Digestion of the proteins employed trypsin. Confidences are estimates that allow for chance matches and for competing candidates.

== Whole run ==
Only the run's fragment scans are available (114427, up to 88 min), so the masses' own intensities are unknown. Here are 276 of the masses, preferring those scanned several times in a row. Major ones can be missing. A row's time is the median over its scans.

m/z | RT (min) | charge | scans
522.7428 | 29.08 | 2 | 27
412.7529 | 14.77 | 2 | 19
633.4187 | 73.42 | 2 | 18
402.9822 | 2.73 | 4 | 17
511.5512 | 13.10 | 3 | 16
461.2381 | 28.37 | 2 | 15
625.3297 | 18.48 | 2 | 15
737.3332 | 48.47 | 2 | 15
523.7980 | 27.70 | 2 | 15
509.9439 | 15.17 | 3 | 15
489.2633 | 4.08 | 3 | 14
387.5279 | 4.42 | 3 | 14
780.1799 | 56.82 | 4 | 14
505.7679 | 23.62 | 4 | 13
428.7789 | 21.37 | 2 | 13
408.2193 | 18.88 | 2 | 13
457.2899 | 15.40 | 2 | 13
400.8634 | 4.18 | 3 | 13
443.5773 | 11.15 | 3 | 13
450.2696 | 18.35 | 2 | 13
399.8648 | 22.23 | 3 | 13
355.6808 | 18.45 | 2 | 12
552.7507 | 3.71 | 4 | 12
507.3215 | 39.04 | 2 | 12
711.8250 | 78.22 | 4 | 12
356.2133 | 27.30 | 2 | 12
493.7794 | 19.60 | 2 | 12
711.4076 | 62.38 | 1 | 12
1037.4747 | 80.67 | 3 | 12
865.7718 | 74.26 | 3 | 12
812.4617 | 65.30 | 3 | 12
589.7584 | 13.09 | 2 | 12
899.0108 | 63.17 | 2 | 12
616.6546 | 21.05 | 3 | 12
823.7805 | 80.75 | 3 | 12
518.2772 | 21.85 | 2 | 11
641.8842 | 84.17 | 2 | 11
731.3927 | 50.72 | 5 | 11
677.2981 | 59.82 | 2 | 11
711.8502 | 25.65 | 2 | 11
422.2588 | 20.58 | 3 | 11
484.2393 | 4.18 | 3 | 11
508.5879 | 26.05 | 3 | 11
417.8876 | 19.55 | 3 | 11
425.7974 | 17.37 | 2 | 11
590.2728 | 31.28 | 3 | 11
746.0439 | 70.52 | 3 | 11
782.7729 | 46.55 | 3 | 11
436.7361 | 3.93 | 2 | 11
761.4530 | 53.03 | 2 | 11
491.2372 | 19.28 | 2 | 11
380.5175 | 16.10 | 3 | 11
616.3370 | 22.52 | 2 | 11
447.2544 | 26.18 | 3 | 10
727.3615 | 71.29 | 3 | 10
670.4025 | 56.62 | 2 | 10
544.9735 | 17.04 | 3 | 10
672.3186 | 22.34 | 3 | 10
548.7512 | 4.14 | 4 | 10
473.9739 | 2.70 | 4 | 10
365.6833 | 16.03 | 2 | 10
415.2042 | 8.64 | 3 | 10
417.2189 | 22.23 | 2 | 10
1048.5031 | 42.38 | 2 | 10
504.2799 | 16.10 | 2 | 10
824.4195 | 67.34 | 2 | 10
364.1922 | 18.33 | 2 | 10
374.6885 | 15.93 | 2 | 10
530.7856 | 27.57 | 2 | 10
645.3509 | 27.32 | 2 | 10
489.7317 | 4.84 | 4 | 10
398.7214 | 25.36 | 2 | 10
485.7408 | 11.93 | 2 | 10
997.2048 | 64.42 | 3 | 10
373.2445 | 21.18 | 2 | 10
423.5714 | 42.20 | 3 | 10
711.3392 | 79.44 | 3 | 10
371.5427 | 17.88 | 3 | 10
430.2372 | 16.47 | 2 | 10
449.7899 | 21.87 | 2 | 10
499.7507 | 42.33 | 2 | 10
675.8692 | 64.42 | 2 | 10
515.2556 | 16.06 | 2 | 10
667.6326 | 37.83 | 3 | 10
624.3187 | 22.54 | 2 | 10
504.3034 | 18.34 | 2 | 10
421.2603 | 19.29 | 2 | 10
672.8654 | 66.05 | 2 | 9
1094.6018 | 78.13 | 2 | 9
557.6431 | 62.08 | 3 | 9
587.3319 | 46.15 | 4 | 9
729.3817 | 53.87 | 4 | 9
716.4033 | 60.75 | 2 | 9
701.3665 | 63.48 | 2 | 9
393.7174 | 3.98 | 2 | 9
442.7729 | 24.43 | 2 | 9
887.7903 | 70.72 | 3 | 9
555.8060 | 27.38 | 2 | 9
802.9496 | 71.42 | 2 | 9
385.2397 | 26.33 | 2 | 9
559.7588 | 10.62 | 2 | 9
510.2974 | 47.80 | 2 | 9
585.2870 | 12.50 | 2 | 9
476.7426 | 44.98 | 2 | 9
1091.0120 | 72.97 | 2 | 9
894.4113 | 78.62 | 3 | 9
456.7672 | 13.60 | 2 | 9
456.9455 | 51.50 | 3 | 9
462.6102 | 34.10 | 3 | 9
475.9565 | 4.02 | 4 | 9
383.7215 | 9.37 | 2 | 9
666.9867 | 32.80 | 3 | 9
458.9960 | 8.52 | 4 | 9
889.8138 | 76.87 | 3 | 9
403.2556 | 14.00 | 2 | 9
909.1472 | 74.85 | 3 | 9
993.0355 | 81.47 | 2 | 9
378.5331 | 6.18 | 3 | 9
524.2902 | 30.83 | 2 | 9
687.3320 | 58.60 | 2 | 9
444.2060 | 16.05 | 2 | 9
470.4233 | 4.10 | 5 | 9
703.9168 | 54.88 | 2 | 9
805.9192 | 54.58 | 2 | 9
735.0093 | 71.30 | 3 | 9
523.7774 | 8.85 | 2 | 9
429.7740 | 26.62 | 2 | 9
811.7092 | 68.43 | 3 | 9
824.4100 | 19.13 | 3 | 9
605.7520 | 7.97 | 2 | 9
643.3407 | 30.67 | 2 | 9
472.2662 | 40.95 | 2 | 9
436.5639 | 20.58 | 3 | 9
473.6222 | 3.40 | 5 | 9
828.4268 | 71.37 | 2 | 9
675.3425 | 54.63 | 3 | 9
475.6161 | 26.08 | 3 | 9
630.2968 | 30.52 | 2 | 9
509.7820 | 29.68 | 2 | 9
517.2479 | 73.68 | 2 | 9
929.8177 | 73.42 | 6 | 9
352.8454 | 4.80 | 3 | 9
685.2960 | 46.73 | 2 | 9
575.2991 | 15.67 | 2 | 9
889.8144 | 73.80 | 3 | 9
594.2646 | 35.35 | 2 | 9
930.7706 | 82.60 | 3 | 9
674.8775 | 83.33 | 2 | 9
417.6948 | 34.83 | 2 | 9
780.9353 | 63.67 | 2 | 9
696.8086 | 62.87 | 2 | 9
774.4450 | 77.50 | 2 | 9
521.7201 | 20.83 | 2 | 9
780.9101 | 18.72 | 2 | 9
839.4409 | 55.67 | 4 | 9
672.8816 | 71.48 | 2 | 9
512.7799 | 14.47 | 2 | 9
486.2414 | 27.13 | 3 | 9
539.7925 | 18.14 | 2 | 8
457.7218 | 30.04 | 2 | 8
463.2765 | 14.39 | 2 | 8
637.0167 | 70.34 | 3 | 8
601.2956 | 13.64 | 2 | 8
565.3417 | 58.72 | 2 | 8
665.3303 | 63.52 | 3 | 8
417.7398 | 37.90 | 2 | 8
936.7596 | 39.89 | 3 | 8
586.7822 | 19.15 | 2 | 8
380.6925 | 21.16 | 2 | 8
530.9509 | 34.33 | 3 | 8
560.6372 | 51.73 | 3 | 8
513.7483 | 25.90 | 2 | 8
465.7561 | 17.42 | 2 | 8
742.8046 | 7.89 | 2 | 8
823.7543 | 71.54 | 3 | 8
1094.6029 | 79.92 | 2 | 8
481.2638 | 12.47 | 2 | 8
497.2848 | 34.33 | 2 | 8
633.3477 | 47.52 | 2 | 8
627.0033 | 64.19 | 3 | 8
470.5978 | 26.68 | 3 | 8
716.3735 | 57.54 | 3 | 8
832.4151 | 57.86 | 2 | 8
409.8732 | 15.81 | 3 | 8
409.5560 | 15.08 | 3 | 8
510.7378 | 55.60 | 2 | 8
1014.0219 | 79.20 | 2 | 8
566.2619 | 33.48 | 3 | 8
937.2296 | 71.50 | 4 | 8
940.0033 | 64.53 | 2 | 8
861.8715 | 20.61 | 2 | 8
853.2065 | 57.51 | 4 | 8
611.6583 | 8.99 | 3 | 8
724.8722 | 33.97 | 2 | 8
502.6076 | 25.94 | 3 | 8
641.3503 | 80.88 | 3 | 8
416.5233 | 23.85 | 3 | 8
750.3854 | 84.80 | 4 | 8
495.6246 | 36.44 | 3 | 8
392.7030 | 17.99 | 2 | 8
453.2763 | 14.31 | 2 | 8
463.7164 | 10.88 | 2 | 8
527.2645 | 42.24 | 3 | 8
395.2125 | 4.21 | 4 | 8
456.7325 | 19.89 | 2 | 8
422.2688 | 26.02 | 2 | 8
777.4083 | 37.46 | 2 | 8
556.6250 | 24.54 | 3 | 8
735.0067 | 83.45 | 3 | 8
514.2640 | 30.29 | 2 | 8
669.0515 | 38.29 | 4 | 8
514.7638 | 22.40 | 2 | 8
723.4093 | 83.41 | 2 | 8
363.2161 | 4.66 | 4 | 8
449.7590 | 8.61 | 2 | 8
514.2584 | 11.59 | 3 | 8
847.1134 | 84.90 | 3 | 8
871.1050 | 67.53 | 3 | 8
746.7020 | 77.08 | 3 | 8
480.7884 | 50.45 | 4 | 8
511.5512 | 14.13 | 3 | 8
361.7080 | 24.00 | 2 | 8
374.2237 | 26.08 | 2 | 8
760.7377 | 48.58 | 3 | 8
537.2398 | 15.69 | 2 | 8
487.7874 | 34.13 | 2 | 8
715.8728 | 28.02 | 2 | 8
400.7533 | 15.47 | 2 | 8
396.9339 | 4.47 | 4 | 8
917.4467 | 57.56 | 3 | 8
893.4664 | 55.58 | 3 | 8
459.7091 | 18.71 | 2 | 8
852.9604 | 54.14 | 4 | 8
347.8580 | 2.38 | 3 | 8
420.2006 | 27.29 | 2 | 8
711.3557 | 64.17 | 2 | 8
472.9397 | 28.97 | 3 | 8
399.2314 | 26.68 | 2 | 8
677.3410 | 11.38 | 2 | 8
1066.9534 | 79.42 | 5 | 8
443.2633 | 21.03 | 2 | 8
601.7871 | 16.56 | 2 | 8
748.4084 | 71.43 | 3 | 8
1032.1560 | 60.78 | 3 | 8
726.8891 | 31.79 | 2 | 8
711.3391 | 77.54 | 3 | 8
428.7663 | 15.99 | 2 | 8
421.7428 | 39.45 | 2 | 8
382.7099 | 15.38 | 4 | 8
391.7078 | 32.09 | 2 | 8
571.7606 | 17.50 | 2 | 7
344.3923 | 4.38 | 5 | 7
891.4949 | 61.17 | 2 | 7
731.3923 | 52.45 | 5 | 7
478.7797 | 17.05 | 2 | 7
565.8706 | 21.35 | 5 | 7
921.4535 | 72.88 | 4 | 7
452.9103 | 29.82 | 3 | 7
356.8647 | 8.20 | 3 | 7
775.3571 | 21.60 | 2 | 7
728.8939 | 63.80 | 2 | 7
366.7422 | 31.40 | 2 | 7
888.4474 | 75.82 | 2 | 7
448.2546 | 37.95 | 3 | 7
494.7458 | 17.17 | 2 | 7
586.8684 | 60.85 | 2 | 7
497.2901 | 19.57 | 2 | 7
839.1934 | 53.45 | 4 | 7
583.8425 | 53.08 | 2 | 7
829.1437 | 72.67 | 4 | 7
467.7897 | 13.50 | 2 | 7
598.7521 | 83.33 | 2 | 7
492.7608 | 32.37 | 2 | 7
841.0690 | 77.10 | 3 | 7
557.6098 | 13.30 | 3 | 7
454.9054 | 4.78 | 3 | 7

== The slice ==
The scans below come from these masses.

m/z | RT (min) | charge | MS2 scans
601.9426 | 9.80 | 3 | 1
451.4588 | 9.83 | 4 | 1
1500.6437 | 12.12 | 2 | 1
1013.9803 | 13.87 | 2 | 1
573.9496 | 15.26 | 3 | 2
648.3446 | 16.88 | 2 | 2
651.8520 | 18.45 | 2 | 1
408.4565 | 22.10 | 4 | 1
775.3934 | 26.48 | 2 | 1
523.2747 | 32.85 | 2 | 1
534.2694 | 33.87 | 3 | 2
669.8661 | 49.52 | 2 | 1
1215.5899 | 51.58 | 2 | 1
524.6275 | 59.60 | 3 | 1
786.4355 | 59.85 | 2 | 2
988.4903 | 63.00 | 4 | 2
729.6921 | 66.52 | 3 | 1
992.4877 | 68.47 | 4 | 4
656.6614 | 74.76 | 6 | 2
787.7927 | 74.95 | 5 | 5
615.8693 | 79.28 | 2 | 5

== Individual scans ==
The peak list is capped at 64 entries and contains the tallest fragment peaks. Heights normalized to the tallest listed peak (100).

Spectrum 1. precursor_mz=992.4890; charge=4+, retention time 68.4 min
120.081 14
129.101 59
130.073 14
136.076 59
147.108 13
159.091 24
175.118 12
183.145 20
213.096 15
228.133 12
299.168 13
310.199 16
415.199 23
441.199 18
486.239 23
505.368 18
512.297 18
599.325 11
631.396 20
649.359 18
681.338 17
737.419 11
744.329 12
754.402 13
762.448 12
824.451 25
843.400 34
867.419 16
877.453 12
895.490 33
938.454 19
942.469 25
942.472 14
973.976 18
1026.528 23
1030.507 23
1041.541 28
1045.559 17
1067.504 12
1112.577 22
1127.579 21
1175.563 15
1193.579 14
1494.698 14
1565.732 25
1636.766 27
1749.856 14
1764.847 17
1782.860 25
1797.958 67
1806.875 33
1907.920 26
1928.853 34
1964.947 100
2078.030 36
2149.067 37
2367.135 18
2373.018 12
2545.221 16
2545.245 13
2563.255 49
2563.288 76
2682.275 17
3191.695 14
Peaks accounted for: 175.118 y1, 512.297 y4, 649.359 y5, 1494.698 y13, 1565.732 y14, 1636.766 y15, 1749.856 y16, 1806.875 y17, 1907.920 y18, 1964.947 y19, 2078.030 y20, 2149.067 y21, 2367.135 y22, 2563.255 y24, 228.133 b2, 744.329 b6, 843.400 b7, 942.469 b8, 1041.541 b9, 1112.577 b10, 973.976 y19-H2O^2+, 1030.507 y20-H2O^2+, 1175.563 y22-NH3^2+, 2545.245 y24-H2O, 415.199 internal-PVW(+31.99), 136.076 imm. Y, 159.091 imm. W
Proposed peptide: VQDWTNVVVAYEPVW(+31.99)AIGTGLAATSDDAQDIHHSIR [85%] / another sequence or form [15%]

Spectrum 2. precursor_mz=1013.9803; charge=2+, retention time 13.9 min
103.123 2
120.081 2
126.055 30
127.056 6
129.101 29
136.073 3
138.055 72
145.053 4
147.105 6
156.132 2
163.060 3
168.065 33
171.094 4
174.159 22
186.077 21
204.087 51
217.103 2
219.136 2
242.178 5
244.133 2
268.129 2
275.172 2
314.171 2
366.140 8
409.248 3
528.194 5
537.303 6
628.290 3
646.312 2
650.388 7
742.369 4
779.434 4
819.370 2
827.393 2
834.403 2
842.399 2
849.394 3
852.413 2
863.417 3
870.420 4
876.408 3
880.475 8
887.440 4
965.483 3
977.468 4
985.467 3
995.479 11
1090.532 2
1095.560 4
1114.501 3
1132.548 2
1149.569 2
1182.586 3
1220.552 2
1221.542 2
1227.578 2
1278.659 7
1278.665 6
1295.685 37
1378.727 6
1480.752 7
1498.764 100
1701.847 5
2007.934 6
Peaks accounted for: 409.248 y3, 537.303 y4, 650.388 y5, 779.434 y6, 880.475 y7, 1095.560 y9, 1182.586 y10, 646.312 b6, 887.440 b8, 1149.569 b10, 129.101 y1-H2O, 628.290 b6-H2O, 742.369 b7-NH3, 870.420 b8-NH3, 1132.548 b10-NH3, 138.055 oxonium HexNAc fragment, 168.065 oxonium HexNAc-2H2O, 186.077 oxonium HexNAc-H2O, 204.087 oxonium HexNAc, 366.140 oxonium HexHexNAc, 528.194 oxonium Hex2HexNAc, 1295.685 Y0, 1498.764 Y1, 1701.847 Y2
Proposed peptide: LSN(+730.26)TTELQYVK with an M+1 precursor [90%]

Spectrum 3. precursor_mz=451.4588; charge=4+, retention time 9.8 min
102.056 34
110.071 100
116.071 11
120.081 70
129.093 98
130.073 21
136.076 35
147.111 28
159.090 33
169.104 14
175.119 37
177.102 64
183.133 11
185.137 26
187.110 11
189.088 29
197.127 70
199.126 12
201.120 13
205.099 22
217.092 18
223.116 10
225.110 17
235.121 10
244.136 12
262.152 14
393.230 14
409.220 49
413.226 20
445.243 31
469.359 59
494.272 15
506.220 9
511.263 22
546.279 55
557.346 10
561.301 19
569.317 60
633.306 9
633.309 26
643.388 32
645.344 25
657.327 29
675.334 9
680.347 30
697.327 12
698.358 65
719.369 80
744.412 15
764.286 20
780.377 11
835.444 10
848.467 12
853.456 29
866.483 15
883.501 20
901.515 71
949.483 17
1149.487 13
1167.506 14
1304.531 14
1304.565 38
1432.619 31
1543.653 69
Peaks accounted for: 175.119 y1, 262.152 y2, 409.220 y3, 546.279 y4, 633.309 y5, 780.377 y6, 1167.506 y9, 1304.565 y10, 1432.619 y12, 244.136 y2-H2O, 1149.487 y9-H2O, 1543.653 y13-NH3, 102.056 a1, 110.071 imm. H, 120.081 imm. F
Proposed peptide: EIQGAHEEEFSHFSR [99%]

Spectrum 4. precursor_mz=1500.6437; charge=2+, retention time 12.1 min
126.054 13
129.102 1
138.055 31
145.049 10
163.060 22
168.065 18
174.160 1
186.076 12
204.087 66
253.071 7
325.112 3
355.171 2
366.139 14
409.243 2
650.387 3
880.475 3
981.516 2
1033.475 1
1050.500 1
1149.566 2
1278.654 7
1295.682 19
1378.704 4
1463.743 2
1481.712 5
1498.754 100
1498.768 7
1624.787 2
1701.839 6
Peaks accounted for: 409.243 y3, 650.387 y5, 880.475 y7, 981.516 y8, 1050.500 b9, 1149.566 b10, 129.102 y1-H2O, 1033.475 b9-NH3, 138.055 oxonium HexNAc fragment, 168.065 oxonium HexNAc-2H2O, 186.076 oxonium HexNAc-H2O, 204.087 oxonium HexNAc, 366.139 oxonium HexHexNAc, 1295.682 Y0, 1498.768 Y1, 1701.839 Y2
Proposed peptide: LSN(+1702.58)TTELQYVK with an M+2 precursor [90%]

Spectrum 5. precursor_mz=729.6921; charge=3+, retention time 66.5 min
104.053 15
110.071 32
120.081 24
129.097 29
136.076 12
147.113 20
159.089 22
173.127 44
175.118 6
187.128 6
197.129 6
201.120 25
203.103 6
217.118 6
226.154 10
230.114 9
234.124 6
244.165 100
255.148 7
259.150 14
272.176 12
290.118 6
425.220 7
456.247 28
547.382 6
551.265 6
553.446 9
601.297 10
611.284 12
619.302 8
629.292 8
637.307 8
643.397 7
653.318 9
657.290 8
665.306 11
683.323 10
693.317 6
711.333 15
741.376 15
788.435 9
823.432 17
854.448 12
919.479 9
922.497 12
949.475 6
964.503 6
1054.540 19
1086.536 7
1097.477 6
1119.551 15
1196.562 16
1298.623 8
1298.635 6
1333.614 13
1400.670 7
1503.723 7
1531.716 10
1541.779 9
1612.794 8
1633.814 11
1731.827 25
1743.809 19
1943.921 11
Peaks accounted for: 147.113 y1, 244.165 y2, 456.247 y4, 741.376 y7, 854.448 y8, 1541.779 y14, 1612.794 y15, 201.120 b2, 1196.562 b11, 1333.614 b12, 1503.723 b14, 1731.827 b16, 1943.921 b18, 226.154 y2-H2O, 173.127 a2, 104.053 imm. M, 110.071 imm. H, 159.089 imm. W
Proposed peptide: SIMGWAHDIANHLGLDPDPK [99%]

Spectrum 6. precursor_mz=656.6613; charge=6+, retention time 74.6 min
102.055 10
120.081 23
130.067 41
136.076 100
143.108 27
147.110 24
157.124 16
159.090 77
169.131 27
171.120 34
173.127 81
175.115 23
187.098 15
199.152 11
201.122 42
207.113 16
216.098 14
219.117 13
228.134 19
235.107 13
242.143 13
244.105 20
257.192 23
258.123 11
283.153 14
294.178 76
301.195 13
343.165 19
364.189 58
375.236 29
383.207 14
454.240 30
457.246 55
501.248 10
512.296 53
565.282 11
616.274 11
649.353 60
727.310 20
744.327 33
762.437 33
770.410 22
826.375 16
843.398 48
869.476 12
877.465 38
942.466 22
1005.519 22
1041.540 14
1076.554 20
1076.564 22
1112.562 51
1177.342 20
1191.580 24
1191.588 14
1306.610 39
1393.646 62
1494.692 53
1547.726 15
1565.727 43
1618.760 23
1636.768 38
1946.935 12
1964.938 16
Compared with scan 1, the neutral mass is about 32.00 Da lighter. Recurring here: scan 1's b9, b10, y4, y5, y13, y14, y15 and y19.
Peaks accounted for: 375.236 y3, 512.296 y4, 649.353 y5, 762.437 y6, 877.465 y7, 1005.519 y8, 1076.564 y9, 1191.588 y10, 1306.610 y11, 1393.646 y12, 1494.692 y13, 1565.727 y14, 1636.768 y15, 1964.938 y19, 228.134 b2, 343.165 b3, 744.327 b6, 843.398 b7, 942.466 b8, 1041.540 b9, 1112.562 b10, 1547.726 y14-H2O, 1618.760 y15-H2O, 1946.935 y19-H2O, 727.310 b6-NH3, 826.375 b7-NH3, 173.127 internal-SI-CO, 201.122 internal-SI, 207.113 internal-AY-CO, 216.098 internal-TN, 235.107 internal-AY, 258.123 internal-WA, 383.207 internal-PVW, 501.248 internal-WTNV, 102.055 imm. E, 136.076 imm. Y, 159.090 imm. W
Proposed peptide: VQDWTNVVVAYEPVWAIGTGLAATSDDAQDIHHSIR [99%]

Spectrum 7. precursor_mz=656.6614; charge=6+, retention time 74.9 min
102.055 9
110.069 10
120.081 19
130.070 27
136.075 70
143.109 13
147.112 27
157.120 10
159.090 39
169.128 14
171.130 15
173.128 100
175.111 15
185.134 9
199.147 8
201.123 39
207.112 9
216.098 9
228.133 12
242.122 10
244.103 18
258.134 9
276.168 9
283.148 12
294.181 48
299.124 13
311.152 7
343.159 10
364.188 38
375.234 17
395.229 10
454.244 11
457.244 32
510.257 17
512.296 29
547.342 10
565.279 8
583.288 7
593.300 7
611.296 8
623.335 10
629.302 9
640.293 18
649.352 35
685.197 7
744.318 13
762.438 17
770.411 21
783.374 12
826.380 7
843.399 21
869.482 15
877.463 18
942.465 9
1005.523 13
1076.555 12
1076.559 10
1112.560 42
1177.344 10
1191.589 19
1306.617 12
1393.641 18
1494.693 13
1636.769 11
Same precursor as scan 6 and at about the same time. Recurring here: scan 6's y7, y8, y9, y10, y11, y12, y13 and y15.
Peaks accounted for: 375.234 y3, 512.296 y4, 649.352 y5, 762.438 y6, 877.463 y7, 1005.523 y8, 1076.559 y9, 1191.589 y10, 1306.617 y11, 1393.641 y12, 1494.693 y13, 783.374 y14^2+, 1636.769 y15, 228.133 b2, 343.159 b3, 744.318 b6, 843.399 b7, 942.465 b8, 1112.560 b10, 826.380 b7-NH3, 216.098 internal-GTG, 454.244 internal-PVWA, 102.055 imm. E, 110.069 imm. H, 136.075 imm. Y, 159.090 imm. W
Proposed peptide: VQDWTNVVVAYEPVWAIGTGLAATSDDAQDIHHSIR [99%]

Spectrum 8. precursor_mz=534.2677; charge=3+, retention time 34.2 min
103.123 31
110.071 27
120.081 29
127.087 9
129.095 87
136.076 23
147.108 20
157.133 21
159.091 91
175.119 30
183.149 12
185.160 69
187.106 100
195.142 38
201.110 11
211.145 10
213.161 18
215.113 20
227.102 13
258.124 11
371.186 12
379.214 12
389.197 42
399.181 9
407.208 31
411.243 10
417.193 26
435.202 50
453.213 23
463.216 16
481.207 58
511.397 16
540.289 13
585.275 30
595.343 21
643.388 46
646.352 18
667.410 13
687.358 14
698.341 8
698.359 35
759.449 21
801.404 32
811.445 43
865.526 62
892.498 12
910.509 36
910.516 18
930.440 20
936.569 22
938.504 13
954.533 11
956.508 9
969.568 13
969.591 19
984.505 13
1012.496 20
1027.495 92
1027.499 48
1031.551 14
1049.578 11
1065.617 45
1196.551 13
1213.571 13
Peaks accounted for: 175.119 y1, 411.243 y3, 540.289 y4, 687.358 y5, 801.404 y6, 930.440 y7, 1027.495 y8, 1213.571 y9, 463.216 y11^3+, 213.161 b2, 1196.551 y9-NH3, 110.071 imm. H, 120.081 imm. F, 159.091 imm. W
Proposed peptide: VISSWPENFEVHR with an M+1 precursor [99%]

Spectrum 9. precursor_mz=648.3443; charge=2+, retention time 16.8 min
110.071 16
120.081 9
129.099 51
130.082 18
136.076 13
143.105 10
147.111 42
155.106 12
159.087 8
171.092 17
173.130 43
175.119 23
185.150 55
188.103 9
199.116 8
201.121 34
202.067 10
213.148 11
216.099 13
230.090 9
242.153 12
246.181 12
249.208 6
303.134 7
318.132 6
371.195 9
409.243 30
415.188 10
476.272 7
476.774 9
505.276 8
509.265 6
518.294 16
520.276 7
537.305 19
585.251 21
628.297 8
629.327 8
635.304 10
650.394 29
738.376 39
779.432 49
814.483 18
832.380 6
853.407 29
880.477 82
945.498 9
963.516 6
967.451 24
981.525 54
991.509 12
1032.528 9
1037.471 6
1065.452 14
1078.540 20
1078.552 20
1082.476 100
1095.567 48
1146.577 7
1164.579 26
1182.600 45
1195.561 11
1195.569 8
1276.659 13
Peaks accounted for: 147.111 y1, 246.181 y2, 409.243 y3, 537.305 y4, 650.394 y5, 779.432 y6, 880.477 y7, 981.525 y8, 1095.567 y9, 1182.600 y10, 201.121 b2, 520.276 y4-NH3, 963.516 y8-H2O, 1078.540 y9-NH3, 1164.579 y10-H2O, 628.297 b6-H2O, 173.130 a2, 188.103 internal-NT-CO, 216.099 internal-NT, 371.195 internal-ELQ, 136.076 imm. Y
Proposed peptide: LSNTTELQYVK [99%]

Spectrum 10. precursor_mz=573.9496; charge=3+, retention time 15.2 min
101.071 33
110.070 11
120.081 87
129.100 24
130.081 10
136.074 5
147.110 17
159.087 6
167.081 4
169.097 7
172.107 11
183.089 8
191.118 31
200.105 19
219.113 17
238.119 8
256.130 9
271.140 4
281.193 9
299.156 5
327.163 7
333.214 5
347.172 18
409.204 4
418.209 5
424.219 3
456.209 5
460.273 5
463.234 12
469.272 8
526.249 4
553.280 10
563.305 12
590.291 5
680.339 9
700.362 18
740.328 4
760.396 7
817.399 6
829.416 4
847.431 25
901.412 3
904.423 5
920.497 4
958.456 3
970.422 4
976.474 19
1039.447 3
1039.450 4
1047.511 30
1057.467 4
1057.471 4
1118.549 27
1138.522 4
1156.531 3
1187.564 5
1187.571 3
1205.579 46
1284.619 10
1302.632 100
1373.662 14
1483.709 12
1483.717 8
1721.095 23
Peaks accounted for: 147.110 y1, 333.214 y3, 563.305 y5, 700.362 y6, 847.431 y7, 424.219 y7^2+, 976.474 y8, 1047.511 y9, 1118.549 y10, 1205.579 y11, 1302.632 y12, 1373.662 y13, 219.113 b2, 347.172 b3, 418.209 b4, 829.416 y7-H2O, 958.456 y8-H2O, 1187.571 y11-H2O, 1284.619 y12-H2O, 1483.717 y14-H2O, 191.118 a2, 169.097 internal-AP, 172.107 internal-AQ-CO, 200.105 internal-AQ, 238.119 internal-APS-H2O, 256.130 internal-APS, 271.140 internal-AQA, 456.209 internal-PSAAE, 101.071 imm. Q, 110.070 imm. H, 120.081 imm. F
Proposed peptide: FAQAPSAAEFHTESVK [99%]

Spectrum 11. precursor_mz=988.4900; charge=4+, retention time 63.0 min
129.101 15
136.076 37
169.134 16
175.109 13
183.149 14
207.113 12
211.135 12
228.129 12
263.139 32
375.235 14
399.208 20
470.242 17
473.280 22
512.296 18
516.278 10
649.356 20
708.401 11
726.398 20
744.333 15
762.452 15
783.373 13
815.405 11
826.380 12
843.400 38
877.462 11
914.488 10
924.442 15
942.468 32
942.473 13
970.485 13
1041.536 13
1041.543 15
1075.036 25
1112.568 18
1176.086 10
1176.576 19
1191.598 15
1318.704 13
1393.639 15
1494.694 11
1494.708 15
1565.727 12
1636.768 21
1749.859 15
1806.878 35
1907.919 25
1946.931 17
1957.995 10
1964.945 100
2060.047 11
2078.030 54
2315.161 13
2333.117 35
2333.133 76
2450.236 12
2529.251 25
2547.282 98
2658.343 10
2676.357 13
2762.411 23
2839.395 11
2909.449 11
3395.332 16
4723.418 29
Against scan 7, the neutral mass is about 16.01 Da heavier. The peaks in common include scan 7's y5, y6, y7, y10, y12, y13, y14^2+ and y15.
Peaks accounted for: 375.235 y3, 512.296 y4, 649.356 y5, 762.452 y6, 877.462 y7, 1191.598 y10, 1393.639 y12, 1494.694 y13, 1565.727 y14, 783.373 y14^2+, 1636.768 y15, 1749.859 y16, 1806.878 y17, 1907.919 y18, 1964.945 y19, 2078.030 y20, 1075.036 y21^2+, 1176.086 y22^2+, 2450.236 y23, 2547.282 y24, 2839.395 y26, 744.333 b6, 843.400 b7, 942.468 b8, 1041.536 b9, 1112.568 b10, 2315.161 b21, 1946.931 y19-H2O, 2060.047 y20-H2O, 2333.133 y22-H2O, 2529.251 y24-H2O, 2658.343 y25-H2O, 826.380 b7-NH3, 924.442 b8-H2O, 815.405 a7, 470.242 internal-PVW(+15.99)A, 136.076 imm. Y
Proposed peptide: VQDWTNVVVAYEPVW(+15.99)AIGTGLAATSDDAQDIHHSIR [75%] / VQDWTNVVVAYEP(+15.99)VWAIGTGLAATSDDAQDIHHSIR [10%]
The peaks do not settle the modification site.

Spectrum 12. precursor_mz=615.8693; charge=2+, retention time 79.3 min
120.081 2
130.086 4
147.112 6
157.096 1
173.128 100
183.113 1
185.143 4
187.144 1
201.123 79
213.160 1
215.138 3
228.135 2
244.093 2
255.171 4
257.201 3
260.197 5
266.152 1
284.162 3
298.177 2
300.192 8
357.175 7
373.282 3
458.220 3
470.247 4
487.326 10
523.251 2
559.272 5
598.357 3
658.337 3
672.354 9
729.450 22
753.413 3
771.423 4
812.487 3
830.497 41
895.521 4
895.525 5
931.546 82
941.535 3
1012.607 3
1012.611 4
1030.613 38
Peaks accounted for: 147.112 y1, 260.197 y2, 373.282 y3, 487.326 y4, 729.450 y6, 830.497 y7, 931.546 y8, 1030.613 y9, 201.123 b2, 300.192 b3, 130.086 y1-NH3, 598.357 y5-H2O, 812.487 y7-H2O, 1012.607 y9-H2O, 183.113 b2-H2O, 173.128 a2, 187.144 internal-TL-CO, 213.160 internal-LV, 215.138 internal-TL, 228.135 internal-NI, 244.093 internal-EN, 357.175 internal-LEN
Proposed peptide: SLVTTLENILK [99%]

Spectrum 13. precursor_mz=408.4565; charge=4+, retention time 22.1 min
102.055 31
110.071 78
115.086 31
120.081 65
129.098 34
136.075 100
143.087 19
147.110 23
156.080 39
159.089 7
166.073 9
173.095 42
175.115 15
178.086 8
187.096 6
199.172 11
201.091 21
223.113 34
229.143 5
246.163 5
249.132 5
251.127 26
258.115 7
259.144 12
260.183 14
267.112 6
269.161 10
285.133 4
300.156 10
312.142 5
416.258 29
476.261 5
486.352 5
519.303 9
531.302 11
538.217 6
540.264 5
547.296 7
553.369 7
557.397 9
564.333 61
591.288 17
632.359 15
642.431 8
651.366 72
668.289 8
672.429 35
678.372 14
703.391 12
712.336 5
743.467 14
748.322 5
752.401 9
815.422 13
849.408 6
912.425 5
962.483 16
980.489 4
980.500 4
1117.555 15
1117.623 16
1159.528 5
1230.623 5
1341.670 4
Peaks accounted for: 156.080 y1, 269.161 y2, 519.303 y4, 980.500 y8, 1117.555 y9, 1230.623 y10, 201.091 b2, 962.483 y8-H2O, 1341.670 y11-H2O, 173.095 a2, 102.055 imm. E, 110.071 imm. H, 120.081 imm. F
Proposed peptide: AEAEIHEGFQHLLH [80%] / another sequence or form [20%]

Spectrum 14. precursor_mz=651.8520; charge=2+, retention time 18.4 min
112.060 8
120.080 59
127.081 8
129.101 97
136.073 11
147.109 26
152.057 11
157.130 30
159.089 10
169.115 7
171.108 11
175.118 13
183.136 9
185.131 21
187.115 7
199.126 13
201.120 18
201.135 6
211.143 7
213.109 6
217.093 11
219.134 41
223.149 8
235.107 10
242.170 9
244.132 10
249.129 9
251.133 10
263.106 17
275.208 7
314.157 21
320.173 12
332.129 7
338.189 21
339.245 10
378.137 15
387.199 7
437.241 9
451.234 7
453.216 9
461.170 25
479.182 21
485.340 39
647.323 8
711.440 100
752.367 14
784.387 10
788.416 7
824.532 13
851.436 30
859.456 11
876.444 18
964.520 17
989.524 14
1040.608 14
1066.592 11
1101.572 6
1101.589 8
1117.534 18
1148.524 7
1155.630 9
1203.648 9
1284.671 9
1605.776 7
Peaks accounted for: 275.208 y2, 485.340 y4, 711.440 y6, 824.532 y7, 1040.608 y9, 1155.630 y10, 263.106 b2, 378.137 b3, 479.182 b4, 461.170 b4-H2O, 235.107 a2, 339.245 internal-PIK, 437.241 internal-IPEP, 120.080 imm. F
Proposed peptide: FDDTIPEPIKK [99%]

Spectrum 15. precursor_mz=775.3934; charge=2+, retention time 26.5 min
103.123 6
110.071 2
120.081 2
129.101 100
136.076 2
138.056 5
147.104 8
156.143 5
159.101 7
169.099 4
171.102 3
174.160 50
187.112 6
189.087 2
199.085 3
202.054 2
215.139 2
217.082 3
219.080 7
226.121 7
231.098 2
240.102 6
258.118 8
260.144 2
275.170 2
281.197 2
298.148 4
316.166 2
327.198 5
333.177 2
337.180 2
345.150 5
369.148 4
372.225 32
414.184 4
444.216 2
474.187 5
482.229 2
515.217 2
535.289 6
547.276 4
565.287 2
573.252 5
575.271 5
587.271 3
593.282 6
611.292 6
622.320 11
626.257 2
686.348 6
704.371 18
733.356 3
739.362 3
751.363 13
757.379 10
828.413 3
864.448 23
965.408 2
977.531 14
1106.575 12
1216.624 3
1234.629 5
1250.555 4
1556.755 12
Peaks accounted for: 275.170 y2, 372.225 y3, 535.289 y4, 622.320 y5, 751.363 y6, 864.448 y7, 977.531 y8, 1106.575 y9, 1234.629 y10, 573.252 b5, 129.101 y1-H2O, 733.356 y6-H2O, 1216.624 y10-H2O, 169.099 b2-H2O, 474.187 internal-SEQE, 136.076 imm. Y
Proposed peptide: VSEQEILESYPQK [99%]

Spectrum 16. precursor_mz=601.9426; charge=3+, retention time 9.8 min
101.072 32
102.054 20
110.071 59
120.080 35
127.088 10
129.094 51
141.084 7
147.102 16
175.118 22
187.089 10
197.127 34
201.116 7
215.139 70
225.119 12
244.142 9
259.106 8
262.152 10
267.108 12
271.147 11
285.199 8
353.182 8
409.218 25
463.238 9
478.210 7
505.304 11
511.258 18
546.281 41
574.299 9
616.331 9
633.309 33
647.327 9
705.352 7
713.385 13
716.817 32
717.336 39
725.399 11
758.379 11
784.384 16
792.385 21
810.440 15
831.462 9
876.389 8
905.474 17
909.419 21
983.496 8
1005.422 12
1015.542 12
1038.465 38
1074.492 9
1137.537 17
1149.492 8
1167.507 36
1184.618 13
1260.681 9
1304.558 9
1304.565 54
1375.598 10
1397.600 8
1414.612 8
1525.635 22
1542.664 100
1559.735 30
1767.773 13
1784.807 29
Peaks accounted for: 175.118 y1, 262.152 y2, 409.218 y3, 546.281 y4, 633.309 y5, 909.419 y7, 1038.465 y8, 1167.507 y9, 1304.565 y10, 1375.598 y11, 716.817 y12^2+, 478.210 y12^3+, 244.142 y2-H2O, 1149.492 y9-H2O, 1414.612 y12-H2O, 1542.664 y13-H2O, 225.119 b2-H2O, 353.182 b3-H2O, 876.389 b8-H2O, 1005.422 b9-H2O, 102.054 a1, 215.139 a2, 267.108 internal-HE, 101.072 imm. Q, 110.071 imm. H, 120.080 imm. F
Proposed peptide: EIQGAHEEEFSHFSR with an M+1 precursor [99%]

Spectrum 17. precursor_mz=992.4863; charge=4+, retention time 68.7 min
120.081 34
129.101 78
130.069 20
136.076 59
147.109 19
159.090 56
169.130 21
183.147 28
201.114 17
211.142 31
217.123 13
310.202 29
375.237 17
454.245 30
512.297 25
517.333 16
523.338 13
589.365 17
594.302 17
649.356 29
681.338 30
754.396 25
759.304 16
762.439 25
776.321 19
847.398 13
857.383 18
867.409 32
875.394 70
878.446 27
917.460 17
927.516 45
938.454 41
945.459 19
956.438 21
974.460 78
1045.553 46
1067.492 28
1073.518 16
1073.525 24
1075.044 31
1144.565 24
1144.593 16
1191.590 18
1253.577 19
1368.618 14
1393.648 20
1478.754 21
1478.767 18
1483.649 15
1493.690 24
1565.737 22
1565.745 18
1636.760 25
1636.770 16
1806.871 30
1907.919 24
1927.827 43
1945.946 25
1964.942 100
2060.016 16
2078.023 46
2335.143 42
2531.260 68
The same precursor as scan 1 and at about the same time. A modification may sit on another residue here, which would move the fragments between the two sites. Recurring here: that scan's y4, y5, y14, y15, y17, y18, y19 and y20.
Peaks accounted for: 375.237 y3, 512.297 y4, 649.356 y5, 217.123 y5^3+, 762.439 y6, 1191.590 y10, 1393.648 y12, 1565.737 y14, 1636.770 y15, 1806.871 y17, 1907.919 y18, 1964.942 y19, 2078.023 y20, 1075.044 y21^2+, 2335.143 y22, 2531.260 y24, 776.321 b6, 875.394 b7, 974.460 b8, 1073.525 b9, 1144.565 b10, 2060.016 b18, 945.459 y18-H2O^2+, 759.304 b6-NH3, 857.383 b7-H2O, 956.438 b8-H2O, 847.398 a7, 454.245 internal-PVWA, 136.076 imm. Y, 159.090 imm. W
Proposed peptide: VQDW(+31.99)TNVVVAYEPVWAIGTGLAATSDDAQDIHHSIR [80%] / another sequence or form [20%]

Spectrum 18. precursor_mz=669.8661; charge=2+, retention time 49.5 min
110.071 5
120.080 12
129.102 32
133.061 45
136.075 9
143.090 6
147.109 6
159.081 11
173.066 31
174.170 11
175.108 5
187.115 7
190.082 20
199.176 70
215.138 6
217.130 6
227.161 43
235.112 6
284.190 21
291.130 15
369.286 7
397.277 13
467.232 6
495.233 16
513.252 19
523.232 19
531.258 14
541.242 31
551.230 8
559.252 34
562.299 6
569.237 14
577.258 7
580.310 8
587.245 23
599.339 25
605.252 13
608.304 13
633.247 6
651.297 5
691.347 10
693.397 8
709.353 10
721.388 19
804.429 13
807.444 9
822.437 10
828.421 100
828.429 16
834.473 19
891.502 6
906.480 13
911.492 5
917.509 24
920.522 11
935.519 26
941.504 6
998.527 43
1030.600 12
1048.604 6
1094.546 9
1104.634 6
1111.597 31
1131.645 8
Peaks accounted for: 133.061 y1, 190.082 y2, 291.130 y3, 721.388 b6, 834.473 b7, 935.519 b8, 1048.604 b9, 1094.546 y10-H2O, 917.509 b8-H2O, 1030.600 b9-H2O, 1131.645 b10-H2O, 693.397 a6, 110.071 imm. H
Proposed peptide: IIELDHLTITGN [99%]

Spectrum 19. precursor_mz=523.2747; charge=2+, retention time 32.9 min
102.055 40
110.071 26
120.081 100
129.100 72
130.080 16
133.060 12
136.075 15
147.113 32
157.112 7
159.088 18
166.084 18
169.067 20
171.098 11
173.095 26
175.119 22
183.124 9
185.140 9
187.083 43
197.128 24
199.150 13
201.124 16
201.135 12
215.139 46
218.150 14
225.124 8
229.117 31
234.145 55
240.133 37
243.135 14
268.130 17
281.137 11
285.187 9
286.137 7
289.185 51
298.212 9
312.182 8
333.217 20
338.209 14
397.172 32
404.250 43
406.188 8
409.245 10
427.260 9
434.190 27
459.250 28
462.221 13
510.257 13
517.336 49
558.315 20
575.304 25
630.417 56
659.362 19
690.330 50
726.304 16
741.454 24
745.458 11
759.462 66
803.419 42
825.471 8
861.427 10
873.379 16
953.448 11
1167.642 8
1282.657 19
Peaks accounted for: 147.113 y1, 218.150 y2, 462.221 y4, 575.304 y5, 690.330 y6, 803.419 y7, 243.135 b2, 201.124 y2-NH3, 225.124 b2-H2O, 338.209 b3-H2O, 102.055 a1, 215.139 a2
Proposed peptide: ELLDLDEAK [99%]
Likely also present: EGVELLAVSK/2 at m/z 522.80, with 234.145 y2, 404.250 y4, 517.336 y5, 630.417 y6, 759.462 y7

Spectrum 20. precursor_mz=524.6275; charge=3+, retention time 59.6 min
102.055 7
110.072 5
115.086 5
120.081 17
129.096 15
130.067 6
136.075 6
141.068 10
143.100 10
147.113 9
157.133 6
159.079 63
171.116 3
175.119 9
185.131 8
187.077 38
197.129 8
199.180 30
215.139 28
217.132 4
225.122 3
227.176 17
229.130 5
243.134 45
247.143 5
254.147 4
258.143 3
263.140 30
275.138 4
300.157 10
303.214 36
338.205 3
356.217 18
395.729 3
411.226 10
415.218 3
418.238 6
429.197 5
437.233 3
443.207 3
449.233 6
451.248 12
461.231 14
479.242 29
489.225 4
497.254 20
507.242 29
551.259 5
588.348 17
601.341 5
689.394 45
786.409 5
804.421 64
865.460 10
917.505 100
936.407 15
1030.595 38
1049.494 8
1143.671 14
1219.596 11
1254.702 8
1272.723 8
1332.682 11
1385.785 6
Peaks accounted for: 175.119 y1, 303.214 y2, 418.238 y3, 588.348 y5, 689.394 y6, 804.421 y7, 917.505 y8, 1030.595 y9, 1143.671 y10, 1272.723 y11, 1385.785 y12, 300.157 b3, 429.197 b4, 786.409 y7-H2O, 1254.702 y11-H2O, 865.460 b8-H2O, 159.079 a2, 199.180 internal-LI-CO, 215.139 internal-LE-CO, 225.122 internal-LE-H2O, 227.176 internal-LI, 243.134 internal-LE, 338.205 internal-LEL-H2O, 356.217 internal-LEL, 102.055 imm. E
Proposed peptide: DALELILDTGIDKR [99%]
Likely also present: AGLLGLLEEMRDEK/3 at m/z 525.28, with 147.113 y1, 936.407 y7, 1049.494 y8, 1219.596 y10, 1332.682 y11

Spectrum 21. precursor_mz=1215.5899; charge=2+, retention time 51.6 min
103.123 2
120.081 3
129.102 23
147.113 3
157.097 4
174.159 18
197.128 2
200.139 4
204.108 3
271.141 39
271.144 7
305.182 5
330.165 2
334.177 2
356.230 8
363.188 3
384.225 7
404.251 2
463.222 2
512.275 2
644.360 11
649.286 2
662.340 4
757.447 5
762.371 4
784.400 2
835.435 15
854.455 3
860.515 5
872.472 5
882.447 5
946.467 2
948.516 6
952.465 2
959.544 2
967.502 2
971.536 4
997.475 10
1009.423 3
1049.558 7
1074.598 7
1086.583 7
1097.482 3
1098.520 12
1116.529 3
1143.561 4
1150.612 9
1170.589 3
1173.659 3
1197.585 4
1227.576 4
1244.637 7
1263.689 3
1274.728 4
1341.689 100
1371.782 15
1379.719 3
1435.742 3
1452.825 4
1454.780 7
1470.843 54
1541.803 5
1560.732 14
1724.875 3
Peaks accounted for: none
Proposed peptide: no reliable match

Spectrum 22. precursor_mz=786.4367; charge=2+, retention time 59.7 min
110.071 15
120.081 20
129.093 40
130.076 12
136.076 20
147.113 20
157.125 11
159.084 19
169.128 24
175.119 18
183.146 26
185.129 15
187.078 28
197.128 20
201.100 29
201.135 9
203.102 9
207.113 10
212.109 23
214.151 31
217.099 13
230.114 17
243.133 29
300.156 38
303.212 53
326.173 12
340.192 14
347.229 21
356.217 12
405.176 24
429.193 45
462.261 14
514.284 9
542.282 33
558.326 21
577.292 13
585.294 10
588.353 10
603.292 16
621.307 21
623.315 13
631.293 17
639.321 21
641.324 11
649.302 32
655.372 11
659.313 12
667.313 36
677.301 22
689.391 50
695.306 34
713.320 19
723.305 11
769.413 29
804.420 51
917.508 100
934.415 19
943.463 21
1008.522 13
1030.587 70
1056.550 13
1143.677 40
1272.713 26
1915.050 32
The same neutral mass as scan 20, at another charge and at about the same time. Shared peaks include that scan's y2, y5, y6, y7, y8, y9, y10 and y11.
Peaks accounted for: 175.119 y1, 303.212 y2, 588.353 y5, 689.391 y6, 804.420 y7, 917.508 y8, 1030.587 y9, 1143.677 y10, 1272.713 y11, 300.156 b3, 429.193 b4, 542.282 b5, 655.372 b6, 514.284 a5, 356.217 internal-LEL
Proposed peptide: DALELILDTGIDKR [99%]

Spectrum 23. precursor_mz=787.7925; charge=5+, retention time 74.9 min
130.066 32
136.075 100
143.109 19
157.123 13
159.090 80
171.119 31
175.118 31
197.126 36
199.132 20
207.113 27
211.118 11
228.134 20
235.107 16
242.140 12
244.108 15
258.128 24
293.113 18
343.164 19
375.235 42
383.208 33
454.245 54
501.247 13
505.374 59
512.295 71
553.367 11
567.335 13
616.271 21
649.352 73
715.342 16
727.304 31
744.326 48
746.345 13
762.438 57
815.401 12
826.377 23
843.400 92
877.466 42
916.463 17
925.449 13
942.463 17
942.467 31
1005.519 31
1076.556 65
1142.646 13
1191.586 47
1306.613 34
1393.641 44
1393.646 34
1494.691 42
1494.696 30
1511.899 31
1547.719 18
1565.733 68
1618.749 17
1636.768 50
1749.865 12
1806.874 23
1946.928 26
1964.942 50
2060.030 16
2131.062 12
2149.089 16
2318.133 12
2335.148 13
Same neutral mass as scan 7, in a different charge state and at about the same time. The peaks in common include that scan's y7, y8, y9, y10, y11, y12, y13 and y15.
Peaks accounted for: 175.118 y1, 375.235 y3, 512.295 y4, 649.352 y5, 762.438 y6, 877.466 y7, 1005.519 y8, 1076.556 y9, 1191.586 y10, 1306.613 y11, 1393.646 y12, 1494.691 y13, 1565.733 y14, 1636.768 y15, 1749.865 y16, 1806.874 y17, 1964.942 y19, 2335.148 y22, 228.134 b2, 343.164 b3, 744.326 b6, 843.400 b7, 942.467 b8, 1547.719 y14-H2O, 1618.749 y15-H2O, 1946.928 y19-H2O, 2060.030 y20-H2O, 2131.062 y21-H2O, 2318.133 y22-NH3, 727.304 b6-NH3, 826.377 b7-NH3, 925.449 b8-NH3, 815.401 a7, 197.126 internal-PV, 207.113 internal-AY-CO, 235.107 internal-AY, 293.113 internal-YE, 383.208 internal-PVW, 454.245 internal-PVWA, 501.247 internal-WTNV, 136.075 imm. Y, 159.090 imm. W
Proposed peptide: VQDWTNVVVAYEPVWAIGTGLAATSDDAQDIHHSIR [99%]

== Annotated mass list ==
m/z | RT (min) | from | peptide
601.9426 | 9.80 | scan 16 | EIQGAHEEEFSHFSR with an M+1 precursor
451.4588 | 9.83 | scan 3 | EIQGAHEEEFSHFSR
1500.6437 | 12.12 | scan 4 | LSN(+1702.58)TTELQYVK with an M+2 precursor
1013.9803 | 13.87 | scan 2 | LSN(+730.26)TTELQYVK with an M+1 precursor
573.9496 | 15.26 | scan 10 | FAQAPSAAEFHTESVK
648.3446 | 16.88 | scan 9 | LSNTTELQYVK
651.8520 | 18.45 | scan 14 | FDDTIPEPIKK
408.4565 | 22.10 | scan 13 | AEAEIHEGFQHLLH (uncertain)
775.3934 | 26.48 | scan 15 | VSEQEILESYPQK
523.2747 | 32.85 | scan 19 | ELLDLDEAK
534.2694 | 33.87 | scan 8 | VISSWPENFEVHR with an M+1 precursor
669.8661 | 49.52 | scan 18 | IIELDHLTITGN
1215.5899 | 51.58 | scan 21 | unknown
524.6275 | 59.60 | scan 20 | DALELILDTGIDKR
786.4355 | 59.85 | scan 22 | DALELILDTGIDKR
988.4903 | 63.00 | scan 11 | VQDWTNVVVAYEPVW(+15.99)AIGTGLAATSDDAQDIHHSIR (site uncertain)
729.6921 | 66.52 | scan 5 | SIMGWAHDIANHLGLDPDPK
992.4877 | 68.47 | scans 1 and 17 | VQDWTNVVVAYEPVW(+31.99)AIGTGLAATSDDAQDIHHSIR
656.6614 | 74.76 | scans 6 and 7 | VQDWTNVVVAYEPVWAIGTGLAATSDDAQDIHHSIR
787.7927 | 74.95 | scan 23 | VQDWTNVVVAYEPVWAIGTGLAATSDDAQDIHHSIR
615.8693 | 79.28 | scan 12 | SLVTTLENILK